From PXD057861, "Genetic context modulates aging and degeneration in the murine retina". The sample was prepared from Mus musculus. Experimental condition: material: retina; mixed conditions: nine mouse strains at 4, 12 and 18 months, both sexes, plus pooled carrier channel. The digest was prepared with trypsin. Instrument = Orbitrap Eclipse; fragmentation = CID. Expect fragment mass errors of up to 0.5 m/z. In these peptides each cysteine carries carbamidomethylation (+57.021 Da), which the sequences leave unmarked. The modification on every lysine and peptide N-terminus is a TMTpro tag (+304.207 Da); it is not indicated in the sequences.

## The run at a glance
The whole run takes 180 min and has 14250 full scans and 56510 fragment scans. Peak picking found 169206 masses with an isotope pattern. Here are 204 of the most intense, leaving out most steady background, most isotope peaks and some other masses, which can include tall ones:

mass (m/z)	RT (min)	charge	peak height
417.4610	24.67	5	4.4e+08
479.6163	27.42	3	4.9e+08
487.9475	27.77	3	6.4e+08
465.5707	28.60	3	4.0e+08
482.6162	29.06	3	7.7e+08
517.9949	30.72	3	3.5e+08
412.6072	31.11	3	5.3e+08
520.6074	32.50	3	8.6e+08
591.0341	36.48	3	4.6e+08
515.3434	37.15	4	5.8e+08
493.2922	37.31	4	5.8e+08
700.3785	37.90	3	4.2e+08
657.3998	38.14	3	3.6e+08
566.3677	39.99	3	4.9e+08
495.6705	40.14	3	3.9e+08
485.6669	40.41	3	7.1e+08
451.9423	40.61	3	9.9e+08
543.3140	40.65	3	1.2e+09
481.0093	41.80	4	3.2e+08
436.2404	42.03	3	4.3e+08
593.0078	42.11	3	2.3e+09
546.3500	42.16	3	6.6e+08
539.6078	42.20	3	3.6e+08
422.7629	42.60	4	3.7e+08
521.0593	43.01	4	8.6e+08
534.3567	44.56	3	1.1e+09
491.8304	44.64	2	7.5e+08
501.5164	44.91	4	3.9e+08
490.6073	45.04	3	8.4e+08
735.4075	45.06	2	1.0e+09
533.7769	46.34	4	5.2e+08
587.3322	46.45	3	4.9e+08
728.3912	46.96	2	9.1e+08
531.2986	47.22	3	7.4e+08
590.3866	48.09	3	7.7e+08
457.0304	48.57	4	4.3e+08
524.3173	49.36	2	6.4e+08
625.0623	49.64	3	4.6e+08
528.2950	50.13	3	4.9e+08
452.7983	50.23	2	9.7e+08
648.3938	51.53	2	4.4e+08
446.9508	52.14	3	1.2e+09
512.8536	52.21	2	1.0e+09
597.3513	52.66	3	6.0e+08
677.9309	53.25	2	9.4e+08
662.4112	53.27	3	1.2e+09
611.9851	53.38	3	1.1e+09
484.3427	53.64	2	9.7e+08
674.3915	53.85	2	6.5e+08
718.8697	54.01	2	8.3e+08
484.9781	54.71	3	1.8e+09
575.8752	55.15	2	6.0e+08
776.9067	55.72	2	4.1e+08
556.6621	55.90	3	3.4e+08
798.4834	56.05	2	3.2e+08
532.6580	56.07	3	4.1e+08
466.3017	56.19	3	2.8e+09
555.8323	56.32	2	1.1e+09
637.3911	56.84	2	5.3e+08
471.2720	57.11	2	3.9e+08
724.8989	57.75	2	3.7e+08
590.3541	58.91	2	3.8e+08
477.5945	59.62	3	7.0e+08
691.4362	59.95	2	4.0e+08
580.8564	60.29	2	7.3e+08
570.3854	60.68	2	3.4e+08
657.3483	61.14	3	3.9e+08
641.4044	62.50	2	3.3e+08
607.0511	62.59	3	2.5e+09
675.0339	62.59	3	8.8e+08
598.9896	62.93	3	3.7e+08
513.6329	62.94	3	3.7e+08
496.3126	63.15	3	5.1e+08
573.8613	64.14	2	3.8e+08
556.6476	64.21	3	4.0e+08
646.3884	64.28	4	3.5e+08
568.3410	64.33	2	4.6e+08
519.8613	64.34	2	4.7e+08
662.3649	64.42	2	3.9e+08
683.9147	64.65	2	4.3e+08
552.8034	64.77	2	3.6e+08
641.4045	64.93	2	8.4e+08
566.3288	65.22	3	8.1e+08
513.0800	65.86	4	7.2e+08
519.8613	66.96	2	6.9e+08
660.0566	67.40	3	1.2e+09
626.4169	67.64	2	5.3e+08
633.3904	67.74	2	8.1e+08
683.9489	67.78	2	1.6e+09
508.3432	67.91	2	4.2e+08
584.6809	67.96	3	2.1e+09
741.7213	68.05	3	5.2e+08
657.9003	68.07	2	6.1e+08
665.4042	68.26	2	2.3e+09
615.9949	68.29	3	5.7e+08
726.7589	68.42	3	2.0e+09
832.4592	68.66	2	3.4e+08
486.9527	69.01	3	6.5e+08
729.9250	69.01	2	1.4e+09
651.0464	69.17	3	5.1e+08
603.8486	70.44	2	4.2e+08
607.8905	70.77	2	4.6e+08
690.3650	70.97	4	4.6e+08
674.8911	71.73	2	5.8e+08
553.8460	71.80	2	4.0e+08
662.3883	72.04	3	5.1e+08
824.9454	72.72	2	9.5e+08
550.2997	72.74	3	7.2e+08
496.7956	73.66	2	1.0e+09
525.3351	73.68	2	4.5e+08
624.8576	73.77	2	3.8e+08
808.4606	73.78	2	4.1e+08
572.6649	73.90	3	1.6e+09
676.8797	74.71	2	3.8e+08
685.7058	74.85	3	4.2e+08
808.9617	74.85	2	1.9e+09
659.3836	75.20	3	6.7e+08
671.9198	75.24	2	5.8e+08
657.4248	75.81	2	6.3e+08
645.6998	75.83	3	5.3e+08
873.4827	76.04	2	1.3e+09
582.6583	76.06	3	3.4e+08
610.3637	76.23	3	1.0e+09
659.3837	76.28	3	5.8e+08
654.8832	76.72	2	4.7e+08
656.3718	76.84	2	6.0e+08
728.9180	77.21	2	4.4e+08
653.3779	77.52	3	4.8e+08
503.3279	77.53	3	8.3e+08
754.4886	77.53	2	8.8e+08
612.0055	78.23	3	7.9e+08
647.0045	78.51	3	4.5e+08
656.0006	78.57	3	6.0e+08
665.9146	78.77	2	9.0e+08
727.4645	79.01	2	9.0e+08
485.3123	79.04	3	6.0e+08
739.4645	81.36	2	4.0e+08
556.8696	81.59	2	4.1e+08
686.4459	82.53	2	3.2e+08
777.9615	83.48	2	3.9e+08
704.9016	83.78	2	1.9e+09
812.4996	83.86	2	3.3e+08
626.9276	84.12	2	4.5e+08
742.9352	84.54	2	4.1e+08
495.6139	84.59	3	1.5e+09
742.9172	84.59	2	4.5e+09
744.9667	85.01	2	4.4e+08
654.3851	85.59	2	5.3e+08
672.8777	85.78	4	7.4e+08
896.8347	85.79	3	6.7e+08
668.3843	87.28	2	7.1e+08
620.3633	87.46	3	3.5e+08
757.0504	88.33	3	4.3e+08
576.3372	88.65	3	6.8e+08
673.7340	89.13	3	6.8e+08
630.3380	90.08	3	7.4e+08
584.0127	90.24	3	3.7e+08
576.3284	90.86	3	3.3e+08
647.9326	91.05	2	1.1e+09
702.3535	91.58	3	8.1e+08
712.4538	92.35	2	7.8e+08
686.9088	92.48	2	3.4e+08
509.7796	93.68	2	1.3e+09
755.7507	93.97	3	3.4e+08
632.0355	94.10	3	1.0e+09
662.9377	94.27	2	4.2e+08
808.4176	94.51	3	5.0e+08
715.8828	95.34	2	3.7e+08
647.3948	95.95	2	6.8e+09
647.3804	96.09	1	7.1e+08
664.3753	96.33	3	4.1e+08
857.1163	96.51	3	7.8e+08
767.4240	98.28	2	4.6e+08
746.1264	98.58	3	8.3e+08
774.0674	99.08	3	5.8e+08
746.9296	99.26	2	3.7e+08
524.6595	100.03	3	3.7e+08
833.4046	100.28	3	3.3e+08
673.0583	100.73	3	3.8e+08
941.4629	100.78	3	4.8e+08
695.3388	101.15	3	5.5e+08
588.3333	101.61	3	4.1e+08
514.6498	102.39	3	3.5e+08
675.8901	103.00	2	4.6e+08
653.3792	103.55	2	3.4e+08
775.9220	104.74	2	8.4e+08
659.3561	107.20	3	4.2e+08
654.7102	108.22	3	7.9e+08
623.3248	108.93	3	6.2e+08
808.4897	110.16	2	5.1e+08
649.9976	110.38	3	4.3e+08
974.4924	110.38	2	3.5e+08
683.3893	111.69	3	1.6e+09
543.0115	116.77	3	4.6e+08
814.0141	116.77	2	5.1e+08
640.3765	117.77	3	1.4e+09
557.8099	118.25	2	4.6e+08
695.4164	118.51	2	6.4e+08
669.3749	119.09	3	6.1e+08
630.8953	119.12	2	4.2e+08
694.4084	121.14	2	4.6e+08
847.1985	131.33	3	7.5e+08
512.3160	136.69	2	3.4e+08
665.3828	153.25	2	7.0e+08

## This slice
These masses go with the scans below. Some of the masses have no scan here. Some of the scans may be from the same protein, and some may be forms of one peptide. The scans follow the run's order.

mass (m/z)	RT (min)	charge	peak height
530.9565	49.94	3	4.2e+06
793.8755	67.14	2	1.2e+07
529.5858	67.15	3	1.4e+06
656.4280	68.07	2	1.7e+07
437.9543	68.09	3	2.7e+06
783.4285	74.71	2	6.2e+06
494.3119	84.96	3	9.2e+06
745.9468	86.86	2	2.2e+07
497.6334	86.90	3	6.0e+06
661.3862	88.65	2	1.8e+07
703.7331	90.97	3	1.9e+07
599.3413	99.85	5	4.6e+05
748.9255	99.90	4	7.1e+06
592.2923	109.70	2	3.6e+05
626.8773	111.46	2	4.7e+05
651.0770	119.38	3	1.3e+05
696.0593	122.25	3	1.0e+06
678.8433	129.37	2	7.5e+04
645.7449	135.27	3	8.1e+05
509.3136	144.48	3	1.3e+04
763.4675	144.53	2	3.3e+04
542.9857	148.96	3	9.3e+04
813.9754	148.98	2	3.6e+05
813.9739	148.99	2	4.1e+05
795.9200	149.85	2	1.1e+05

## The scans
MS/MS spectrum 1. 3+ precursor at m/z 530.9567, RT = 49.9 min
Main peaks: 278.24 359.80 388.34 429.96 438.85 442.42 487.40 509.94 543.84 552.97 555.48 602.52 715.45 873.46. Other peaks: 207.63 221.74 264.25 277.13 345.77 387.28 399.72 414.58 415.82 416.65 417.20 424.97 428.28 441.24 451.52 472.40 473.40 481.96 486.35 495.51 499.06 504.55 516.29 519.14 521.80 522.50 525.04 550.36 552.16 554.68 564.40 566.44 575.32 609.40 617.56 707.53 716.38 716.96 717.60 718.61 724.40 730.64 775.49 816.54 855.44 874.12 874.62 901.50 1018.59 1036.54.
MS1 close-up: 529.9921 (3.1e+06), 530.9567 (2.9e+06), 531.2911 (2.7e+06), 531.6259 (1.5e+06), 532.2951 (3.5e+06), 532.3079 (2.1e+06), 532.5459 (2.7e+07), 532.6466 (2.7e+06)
Call: HLYGTLDPNTR
Match confidence: firm
Also possible: nothing close
Annotation: 487.40: y4+; 602.52: y5+; 715.45: y6+; 816.54: y7+; 873.46: y8+; 1036.54: y9+; 519.14: y9++; 575.32: y10++; 442.42: b1+; 221.74: b1++; 555.48: b2+; 278.24: b2++; 718.61: b3+; 359.80: b3++; 775.49: b4+; 388.34: b4++; 438.85: b5++; 495.51: b6++; 552.97: b7++; 1018.59: y9-H2O+; 509.94: y9-H2O++; 566.44: y10-H2O++; 429.96: b5-H2O++; 486.35: b6-H2O++; 543.84: b7-H2O++; 525.04: prec-H2O+++; 716.38: y6+ M+1

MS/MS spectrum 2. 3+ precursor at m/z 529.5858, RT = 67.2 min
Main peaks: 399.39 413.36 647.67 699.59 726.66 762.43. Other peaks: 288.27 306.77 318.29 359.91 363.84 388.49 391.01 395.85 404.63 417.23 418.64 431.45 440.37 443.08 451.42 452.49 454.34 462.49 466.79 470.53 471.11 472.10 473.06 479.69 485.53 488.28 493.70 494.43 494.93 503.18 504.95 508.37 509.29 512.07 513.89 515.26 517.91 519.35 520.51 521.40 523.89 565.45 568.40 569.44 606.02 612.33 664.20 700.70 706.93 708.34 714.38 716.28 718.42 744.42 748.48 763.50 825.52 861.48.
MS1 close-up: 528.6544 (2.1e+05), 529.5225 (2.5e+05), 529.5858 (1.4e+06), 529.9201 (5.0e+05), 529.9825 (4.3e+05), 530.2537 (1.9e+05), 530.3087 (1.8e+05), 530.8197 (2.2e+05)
Call: FCNVDDDELR
Match confidence: firm
Also possible: nothing close
Annotation: 647.67: y5+; 762.43: y6+; 452.49: b1+; 726.66: b3+; 363.84: b3++; 825.52: b4+; 413.36: b4++; 399.39: y3-H2O+; 763.50: y6+ M+1

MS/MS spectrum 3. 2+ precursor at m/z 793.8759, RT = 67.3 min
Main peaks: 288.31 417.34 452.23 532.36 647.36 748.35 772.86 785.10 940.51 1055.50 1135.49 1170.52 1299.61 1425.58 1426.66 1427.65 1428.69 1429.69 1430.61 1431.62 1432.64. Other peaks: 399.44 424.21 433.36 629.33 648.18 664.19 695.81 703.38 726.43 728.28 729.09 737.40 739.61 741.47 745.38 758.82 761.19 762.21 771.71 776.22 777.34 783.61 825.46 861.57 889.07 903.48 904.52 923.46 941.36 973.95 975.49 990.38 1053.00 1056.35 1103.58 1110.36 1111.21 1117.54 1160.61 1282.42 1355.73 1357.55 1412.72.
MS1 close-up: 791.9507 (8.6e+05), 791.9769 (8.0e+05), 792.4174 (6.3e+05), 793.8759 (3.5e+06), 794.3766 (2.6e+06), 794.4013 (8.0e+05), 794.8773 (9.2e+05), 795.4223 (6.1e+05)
The same neutral mass as scan 2, in a different charge state and at about the same time. The peaks in common include that scan's b1+, b3+, b4+ and y5+.
Call: FCNVDDDELR
Match confidence: firm
Also possible: nothing close
Annotation: 288.31: y2+; 417.34: y3+; 532.36: y4+; 647.36: y5+; 861.57: y7+; 975.49: y8+; 1135.49: y9+; 452.23: b1+; 726.43: b3+; 825.46: b4+; 940.51: b5+; 1055.50: b6+; 1170.52: b7+; 1299.61: b8+; 1412.72: b9+; 629.33: y5-H2O+; 745.38: y6-NH3+; 1117.54: y9-H2O+; 923.46: b5-NH3+; 424.21: a1+; 785.10: prec-H2O++; 648.18: y5+ M+1; 941.36: b5+ M+1; 1056.35: b6+ M+1

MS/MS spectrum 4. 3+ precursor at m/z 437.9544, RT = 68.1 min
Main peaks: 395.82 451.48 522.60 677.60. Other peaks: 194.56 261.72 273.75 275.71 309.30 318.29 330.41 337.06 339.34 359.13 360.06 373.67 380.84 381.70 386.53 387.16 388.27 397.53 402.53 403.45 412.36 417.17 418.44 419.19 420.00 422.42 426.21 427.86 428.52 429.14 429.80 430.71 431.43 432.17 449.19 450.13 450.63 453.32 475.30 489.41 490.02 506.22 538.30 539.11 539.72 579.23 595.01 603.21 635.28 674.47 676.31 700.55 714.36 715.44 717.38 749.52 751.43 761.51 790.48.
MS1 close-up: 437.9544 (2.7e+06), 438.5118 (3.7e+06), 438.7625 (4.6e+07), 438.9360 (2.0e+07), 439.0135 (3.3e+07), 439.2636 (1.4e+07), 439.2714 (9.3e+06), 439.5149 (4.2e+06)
Call: LTSAIAK
Match confidence: good
Also possible: nothing close
Annotation: 451.48: y1+; 522.60: y2+; 418.44: b1+; 677.60: b4+; 339.34: b4++; 395.82: b5++; 330.41: b4-H2O++; 422.42: b6-H2O++

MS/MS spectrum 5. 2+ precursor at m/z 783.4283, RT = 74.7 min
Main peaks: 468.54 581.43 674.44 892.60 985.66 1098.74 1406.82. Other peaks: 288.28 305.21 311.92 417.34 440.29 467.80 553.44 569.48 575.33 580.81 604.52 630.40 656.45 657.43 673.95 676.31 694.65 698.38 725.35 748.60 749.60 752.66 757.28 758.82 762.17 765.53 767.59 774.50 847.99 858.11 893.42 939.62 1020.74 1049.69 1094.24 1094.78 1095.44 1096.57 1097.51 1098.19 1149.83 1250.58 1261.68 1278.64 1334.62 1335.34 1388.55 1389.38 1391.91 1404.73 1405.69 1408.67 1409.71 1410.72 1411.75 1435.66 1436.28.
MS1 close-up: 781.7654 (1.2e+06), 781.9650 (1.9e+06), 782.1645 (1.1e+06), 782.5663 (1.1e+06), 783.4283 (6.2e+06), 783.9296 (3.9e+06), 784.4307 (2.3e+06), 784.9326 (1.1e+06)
Call: YIPVDQEELR
Match confidence: firm
Also possible: nothing close
Annotation: 288.28: y2+; 417.34: y3+; 674.44: y5+; 985.66: y8+; 1098.74: y9+; 468.54: b1+; 581.43: b2+; 892.60: b5+; 1020.74: b6+; 1149.83: b7+; 1278.64: b8+; 1391.91: b9+; 656.45: y5-H2O+; 1261.68: b8-NH3+; 440.29: a1+; 553.44: a2+; 774.50: prec-H2O++; 893.42: b5+ M+1

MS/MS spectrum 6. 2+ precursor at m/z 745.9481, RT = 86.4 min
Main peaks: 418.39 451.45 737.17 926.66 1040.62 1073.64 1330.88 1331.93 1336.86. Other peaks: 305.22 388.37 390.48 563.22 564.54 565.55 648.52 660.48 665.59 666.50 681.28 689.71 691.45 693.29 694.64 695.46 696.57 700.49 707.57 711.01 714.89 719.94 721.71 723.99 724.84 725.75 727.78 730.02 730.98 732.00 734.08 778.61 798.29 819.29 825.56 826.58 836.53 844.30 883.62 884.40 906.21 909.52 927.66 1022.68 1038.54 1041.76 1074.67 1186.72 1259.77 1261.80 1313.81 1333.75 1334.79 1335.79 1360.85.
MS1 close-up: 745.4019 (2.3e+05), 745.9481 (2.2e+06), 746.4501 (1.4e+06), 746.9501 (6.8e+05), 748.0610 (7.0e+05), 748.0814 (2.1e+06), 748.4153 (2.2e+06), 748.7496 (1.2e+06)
Call: LFTCTIK
Match confidence: firm
Also possible: nothing close
Annotation: 451.45: y1+; 564.54: y2+; 665.59: y3+; 825.56: y4+; 926.66: y5+; 1073.64: y6+; 418.39: b1+; 565.55: b2+; 666.50: b3+; 826.58: b4+; 927.66: b5+; 1040.62: b6+; 1022.68: b6-H2O+; 390.48: a1+; 737.17: prec-H2O++; 1041.76: b6+ M+1; 1074.67: y6+ M+1

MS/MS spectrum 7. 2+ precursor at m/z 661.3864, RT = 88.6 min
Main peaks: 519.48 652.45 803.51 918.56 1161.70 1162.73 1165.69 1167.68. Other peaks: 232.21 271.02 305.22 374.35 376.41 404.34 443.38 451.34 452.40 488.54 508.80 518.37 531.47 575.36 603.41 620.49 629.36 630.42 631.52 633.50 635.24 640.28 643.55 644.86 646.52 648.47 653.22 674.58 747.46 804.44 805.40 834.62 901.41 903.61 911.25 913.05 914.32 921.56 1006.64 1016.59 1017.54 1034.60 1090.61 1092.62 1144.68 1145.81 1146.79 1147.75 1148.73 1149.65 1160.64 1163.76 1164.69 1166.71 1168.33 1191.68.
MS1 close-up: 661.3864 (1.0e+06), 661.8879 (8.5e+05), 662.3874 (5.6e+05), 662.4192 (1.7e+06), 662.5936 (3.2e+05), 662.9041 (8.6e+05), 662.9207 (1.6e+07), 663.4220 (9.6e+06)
Call: VDEVSSLLR
Match confidence: firm
Also possible: nothing close
Annotation: 575.36: y5+; 674.58: y6+; 803.51: y7+; 918.56: y8+; 404.34: b1+; 519.48: b2+; 648.47: b3+; 747.46: b4+; 834.62: b5+; 921.56: b6+; 1034.60: b7+; 1147.75: b8+; 630.42: b3-H2O+; 903.61: b6-H2O+; 1016.59: b7-H2O+; 376.41: a1+; 620.49: a3+; 652.45: prec-H2O++; 631.52: b3-H2O+ M+1; 804.44: y7+ M+1; 1017.54: b7-H2O+ M+1; 1148.73: b8+ M+1

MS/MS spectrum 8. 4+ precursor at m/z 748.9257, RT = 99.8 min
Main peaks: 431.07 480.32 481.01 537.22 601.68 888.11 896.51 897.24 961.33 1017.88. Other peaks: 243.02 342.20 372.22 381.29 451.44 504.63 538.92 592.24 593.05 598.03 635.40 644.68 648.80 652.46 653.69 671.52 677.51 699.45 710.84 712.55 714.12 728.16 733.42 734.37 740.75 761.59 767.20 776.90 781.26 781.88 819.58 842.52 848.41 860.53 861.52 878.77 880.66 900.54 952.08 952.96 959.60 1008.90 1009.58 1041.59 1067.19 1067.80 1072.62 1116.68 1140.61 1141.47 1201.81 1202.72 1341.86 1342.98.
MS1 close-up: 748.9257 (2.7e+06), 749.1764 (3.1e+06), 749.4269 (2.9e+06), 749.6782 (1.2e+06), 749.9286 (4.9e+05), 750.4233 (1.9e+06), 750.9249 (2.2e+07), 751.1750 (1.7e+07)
Call: AQASVVVLEPGTIQTSVQEVNSK
Match confidence: firm
Also possible: nothing close
Annotation: 451.44: y1+; 652.46: y3+; 880.66: y5+; 712.55: y10++; 819.58: y12++; 896.51: y14++; 961.33: y15++; 1017.88: y16++; 1067.19: y17++; 1116.68: y18++; 761.59: b5+; 860.53: b6+; 431.07: b6++; 959.60: b7+; 480.32: b7++; 1072.62: b8+; 537.22: b8++; 1201.81: b9+; 601.68: b9++; 635.40: y3-NH3+; 842.52: b6-H2O+; 861.52: b6+ M+1; 1202.72: b9+ M+1

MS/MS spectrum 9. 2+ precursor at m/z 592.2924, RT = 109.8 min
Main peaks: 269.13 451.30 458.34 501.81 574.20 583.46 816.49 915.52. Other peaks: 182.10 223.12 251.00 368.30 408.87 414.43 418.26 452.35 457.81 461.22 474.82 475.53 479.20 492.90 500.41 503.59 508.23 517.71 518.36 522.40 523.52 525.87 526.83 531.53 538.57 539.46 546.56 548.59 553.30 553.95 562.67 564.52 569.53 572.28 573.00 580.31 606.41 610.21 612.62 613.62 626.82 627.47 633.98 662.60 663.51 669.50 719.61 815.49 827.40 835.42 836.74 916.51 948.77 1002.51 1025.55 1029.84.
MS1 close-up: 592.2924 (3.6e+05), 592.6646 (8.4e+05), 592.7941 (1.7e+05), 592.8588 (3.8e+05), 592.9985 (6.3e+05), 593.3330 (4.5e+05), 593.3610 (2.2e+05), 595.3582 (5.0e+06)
Call: CFGFVSY
Match confidence: firm
Also possible: nothing close
Annotation: 182.10: y1+; 269.13: y2+; 368.30: y3+; 572.28: y5+; 669.50: b3+; 816.49: b4+; 915.52: b5+; 1002.51: b6+; 583.46: prec-H2O++; 916.51: b5+ M+1

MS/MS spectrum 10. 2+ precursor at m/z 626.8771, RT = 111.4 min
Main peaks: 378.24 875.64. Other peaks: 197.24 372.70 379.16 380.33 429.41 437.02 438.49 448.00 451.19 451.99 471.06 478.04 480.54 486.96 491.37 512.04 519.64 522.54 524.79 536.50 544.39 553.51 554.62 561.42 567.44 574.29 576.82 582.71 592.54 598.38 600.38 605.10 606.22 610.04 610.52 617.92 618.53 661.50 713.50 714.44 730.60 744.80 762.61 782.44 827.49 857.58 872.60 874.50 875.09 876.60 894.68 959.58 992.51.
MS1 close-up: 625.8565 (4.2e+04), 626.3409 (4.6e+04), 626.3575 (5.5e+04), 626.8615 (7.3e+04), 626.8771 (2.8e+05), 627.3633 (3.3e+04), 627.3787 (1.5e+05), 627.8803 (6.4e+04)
Call: ASVVTLPVY
Match confidence: tentative
Also possible: nothing close
Annotation: 378.24: y3+; 491.37: y4+; 592.54: y5+; 661.50: b4+; 762.61: b5+; 875.64: b6+; 544.39: b3-H2O+; 857.58: b6-H2O+; 617.92: prec-H2O++; 379.16: y3+ M+1; 876.60: b6+ M+1

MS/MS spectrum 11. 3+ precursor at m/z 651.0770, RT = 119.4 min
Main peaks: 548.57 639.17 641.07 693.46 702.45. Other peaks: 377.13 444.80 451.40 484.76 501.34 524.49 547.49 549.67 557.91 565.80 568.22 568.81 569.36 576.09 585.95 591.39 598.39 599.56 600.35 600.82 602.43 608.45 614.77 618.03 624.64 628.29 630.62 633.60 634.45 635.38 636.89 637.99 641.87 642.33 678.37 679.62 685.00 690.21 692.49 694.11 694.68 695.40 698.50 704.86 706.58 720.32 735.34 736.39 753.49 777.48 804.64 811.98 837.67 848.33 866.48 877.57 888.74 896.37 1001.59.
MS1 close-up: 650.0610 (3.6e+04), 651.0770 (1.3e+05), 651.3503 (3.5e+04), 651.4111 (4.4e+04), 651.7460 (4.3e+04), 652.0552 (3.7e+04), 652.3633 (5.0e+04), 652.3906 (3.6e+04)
Call: M[Oxidation]IPLILLTTSPK
Match confidence: firm
Also possible: nothing close
Annotation: 451.40: y1+; 548.57: y2+; 635.38: y3+; 736.39: y4+; 837.67: y5+; 694.11: y10++; 888.74: b5+; 1001.59: b6+; 501.34: b6++; 557.91: b7++; 608.45: b8++; 702.45: b10++; 599.56: b8-H2O++; 693.46: b10-H2O++; 549.67: y2+ M+1

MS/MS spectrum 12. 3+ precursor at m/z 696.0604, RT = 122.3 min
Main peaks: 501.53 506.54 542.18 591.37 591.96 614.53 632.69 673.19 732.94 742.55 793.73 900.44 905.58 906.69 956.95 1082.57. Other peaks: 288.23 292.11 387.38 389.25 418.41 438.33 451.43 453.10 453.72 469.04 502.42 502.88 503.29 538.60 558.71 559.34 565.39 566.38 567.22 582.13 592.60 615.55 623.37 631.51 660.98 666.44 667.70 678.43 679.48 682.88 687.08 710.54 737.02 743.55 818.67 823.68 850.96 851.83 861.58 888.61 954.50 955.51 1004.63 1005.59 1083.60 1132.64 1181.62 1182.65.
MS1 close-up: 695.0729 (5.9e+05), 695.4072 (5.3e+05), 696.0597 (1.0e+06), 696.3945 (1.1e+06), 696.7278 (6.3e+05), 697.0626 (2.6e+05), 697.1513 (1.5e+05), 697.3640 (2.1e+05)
Call: LFEPYGAVYQINVLR
Match confidence: firm
Also possible: nothing close
Annotation: 288.23: y2+; 387.38: y3+; 501.53: y4+; 614.53: y5+; 742.55: y6+; 905.58: y7+; 1004.63: y8+; 502.88: y8++; 538.60: y9++; 1132.64: y10+; 418.41: b1+; 565.39: b2+; 954.50: b5+; 506.54: b6++; 1082.57: b7+; 542.18: b7++; 1181.62: b8+; 591.37: b8++; 673.19: b9++; 737.02: b10++; 793.73: b11++; 900.44: b13++; 956.95: b14++; 888.61: y7-NH3+; 666.44: a3+; 502.42: y4+ M+1; 615.55: y5+ M+1; 743.55: y6+ M+1; 906.69: y7+ M+1; 955.51: b5+ M+1; 1005.59: y8+ M+1; 1083.60: b7+ M+1

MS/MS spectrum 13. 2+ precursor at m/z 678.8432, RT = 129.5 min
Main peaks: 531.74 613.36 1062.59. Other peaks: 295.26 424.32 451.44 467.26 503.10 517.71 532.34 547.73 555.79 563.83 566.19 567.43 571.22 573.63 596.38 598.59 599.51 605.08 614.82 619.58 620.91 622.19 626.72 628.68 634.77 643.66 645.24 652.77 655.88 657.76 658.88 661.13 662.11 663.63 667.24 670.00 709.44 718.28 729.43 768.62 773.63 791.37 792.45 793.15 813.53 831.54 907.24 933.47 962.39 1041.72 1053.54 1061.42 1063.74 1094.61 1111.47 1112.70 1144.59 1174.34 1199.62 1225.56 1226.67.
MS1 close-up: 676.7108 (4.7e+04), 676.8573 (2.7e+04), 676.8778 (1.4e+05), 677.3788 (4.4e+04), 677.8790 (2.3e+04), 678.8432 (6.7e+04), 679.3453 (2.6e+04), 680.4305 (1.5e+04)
Call: FNYGFEYL
Match confidence: firm
Also possible: nothing close
Annotation: 295.26: y2+; 571.22: y4+; 791.37: y6+; 729.43: b3+; 933.47: b5+; 1062.59: b6+; 1225.56: b7+; 670.00: prec-H2O++; 1063.74: b6+ M+1; 1226.67: b7+ M+1

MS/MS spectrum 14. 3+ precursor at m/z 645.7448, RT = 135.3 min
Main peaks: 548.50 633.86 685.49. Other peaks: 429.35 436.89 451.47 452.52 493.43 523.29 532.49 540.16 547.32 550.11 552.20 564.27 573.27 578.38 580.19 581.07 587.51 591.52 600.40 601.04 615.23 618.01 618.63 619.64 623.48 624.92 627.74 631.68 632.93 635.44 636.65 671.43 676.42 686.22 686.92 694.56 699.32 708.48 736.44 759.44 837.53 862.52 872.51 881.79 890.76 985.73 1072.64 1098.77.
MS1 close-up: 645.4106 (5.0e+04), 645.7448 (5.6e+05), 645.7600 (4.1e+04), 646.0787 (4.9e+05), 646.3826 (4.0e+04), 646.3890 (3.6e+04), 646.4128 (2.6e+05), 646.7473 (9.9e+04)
Compared with scan 11, this peptide measures about 16.00 Da lighter. Shared peaks include that scan's y1+, y2+, y3+, y4+ and y5+. Moved by the same mass, divided by the ion's charge: that scan's b5+ to 872.51, b6+ to 985.73, b6++ to 493.43, b7++ to 550.11, b8++ to 600.40.
Call: MIPLILLTTSPK
Match confidence: firm
Also possible: nothing close
Annotation: 451.47: y1+; 548.50: y2+; 635.44: y3+; 736.44: y4+; 837.53: y5+; 532.49: y7++; 872.51: b5+; 985.73: b6+; 493.43: b6++; 1098.77: b7+; 550.11: b7++; 600.40: b8++; 591.52: b8-H2O++

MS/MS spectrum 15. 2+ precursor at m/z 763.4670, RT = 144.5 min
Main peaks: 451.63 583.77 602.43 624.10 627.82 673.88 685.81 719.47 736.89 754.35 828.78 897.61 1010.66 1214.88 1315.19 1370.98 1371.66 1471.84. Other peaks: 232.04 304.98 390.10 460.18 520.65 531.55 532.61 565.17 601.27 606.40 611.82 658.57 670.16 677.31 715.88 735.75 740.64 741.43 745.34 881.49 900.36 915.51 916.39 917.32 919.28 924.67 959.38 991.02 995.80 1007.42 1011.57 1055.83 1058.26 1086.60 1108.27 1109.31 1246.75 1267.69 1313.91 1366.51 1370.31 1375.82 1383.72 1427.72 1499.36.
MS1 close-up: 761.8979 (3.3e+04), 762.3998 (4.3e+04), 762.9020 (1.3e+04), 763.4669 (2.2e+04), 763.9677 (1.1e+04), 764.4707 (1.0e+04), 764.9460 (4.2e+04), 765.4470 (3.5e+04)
Call: LLALLSLGEVGH
Match confidence: firm
Also possible: nothing close
Annotation: 924.67: y9+; 995.80: y10+; 531.55: b2+; 602.43: b3+; 828.78: b5+; 1214.88: b9+; 1313.91: b10+; 1370.98: b11+; 897.61: b6-H2O+; 754.35: prec-H2O++

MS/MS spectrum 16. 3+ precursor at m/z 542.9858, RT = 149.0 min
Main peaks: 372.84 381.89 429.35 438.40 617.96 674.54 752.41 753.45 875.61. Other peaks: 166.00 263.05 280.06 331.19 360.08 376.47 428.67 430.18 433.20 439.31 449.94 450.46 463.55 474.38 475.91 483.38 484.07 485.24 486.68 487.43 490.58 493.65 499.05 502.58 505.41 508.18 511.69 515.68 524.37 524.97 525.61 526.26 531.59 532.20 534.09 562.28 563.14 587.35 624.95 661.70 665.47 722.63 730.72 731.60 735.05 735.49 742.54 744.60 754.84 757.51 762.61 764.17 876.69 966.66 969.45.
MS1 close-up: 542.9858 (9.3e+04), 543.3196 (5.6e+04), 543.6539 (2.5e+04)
Call: ASVVTLPVYLNF
Match confidence: firm
Also possible: nothing close
Annotation: 752.41: y6+; 966.66: y8+; 376.47: b1+; 562.28: b3+; 661.70: b4+; 762.61: b5+; 381.89: b5++; 875.61: b6+; 438.40: b6++; 617.96: b9++; 674.54: b10++; 731.60: b11++; 744.60: b5-H2O+; 429.35: b6-H2O++; 563.14: b3+ M+1; 753.45: y6+ M+1; 876.69: b6+ M+1

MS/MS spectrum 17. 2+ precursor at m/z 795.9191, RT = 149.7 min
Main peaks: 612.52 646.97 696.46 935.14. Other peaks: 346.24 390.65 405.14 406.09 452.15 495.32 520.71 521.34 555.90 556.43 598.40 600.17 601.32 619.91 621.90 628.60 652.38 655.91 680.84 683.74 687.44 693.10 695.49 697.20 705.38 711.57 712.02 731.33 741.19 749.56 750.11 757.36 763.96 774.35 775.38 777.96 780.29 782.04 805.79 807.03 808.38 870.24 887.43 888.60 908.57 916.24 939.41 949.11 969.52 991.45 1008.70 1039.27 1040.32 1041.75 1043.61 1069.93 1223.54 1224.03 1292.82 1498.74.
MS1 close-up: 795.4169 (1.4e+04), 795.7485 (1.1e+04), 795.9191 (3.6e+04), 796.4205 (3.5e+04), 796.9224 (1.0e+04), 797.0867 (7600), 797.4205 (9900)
Call: FVAWMNGLSVY
Match confidence: good
Also possible: nothing close
Annotation: 652.38: y6+; 969.52: y8+; 452.15: b1+; 808.38: b4+; 939.41: b5+; 1223.54: b8+; 1292.82: b9-H2O+

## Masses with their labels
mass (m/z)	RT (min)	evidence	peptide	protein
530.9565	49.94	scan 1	HLYGTLDPNTR	Dync1h1
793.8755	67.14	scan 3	FCNVDDDELR	Cand1
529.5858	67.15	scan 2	FCNVDDDELR	Cand1
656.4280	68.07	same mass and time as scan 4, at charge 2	LTSAIAK	Cand1 (or a close relative)
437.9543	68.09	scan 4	LTSAIAK	Cand1 (or a close relative)
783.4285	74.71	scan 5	YIPVDQEELR	Dync1h1
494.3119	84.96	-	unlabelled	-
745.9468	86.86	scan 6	LFTCTIK	Cand1
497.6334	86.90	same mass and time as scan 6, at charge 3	LFTCTIK	Cand1
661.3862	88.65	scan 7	VDEVSSLLR	Cct8
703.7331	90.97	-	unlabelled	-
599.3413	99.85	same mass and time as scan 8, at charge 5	AQASVVVLEPGTIQTSVQEVNSK	Bsg
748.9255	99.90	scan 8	AQASVVVLEPGTIQTSVQEVNSK	Bsg
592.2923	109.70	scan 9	CFGFVSY	Celf2 (or a close relative)
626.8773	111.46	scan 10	ASVVTLPVY (uncertain)	Dync1h1, if the peptide is right
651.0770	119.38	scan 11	M[Oxidation]IPLILLTTSPK	Mtnd4
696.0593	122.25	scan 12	LFEPYGAVYQINVLR	Celf2
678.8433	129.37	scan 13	FNYGFEYL	Dync1h1
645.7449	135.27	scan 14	MIPLILLTTSPK	Mtnd4
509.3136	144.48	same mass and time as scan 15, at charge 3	LLALLSLGEVGH	Cand1
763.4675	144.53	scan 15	LLALLSLGEVGH	Cand1
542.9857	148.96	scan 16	ASVVTLPVYLNF	Dync1h1
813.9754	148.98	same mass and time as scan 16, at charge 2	ASVVTLPVYLNF	Dync1h1
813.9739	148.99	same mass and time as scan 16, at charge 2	ASVVTLPVYLNF	Dync1h1
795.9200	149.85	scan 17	FVAWMNGLSVY	Dync1h1

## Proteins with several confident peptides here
- Scans 1, 5, 13, 16 and 17: 5 peptides of Cytoplasmic dynein 1 heavy chain 1 (Dync1h1, Q9JHU4). These scans cover residues 1864-1871, 2261-2271, 2879-2888, 2947-2957 and 4600-4611 of its 4644 residues. Scan 10 may belong here too.
- Scans 2, 3, 4, 6 and 15: 4 peptides of Cullin-associated NEDD8-dissociated protein 1 (Cand1, Q6ZQ38). These scans cover residues 138-144, 263-272, 568-574 and 836-847 of its 1230 residues. 1 of the peptides could also come from a close relative.
- Scans 9 and 12: 2 peptides of CUGBP Elav-like family member 2 (Celf2, Q9Z0H4). These scans cover residues 59-73 and 465-471 of its 508 residues. 1 of the peptides could also come from a close relative.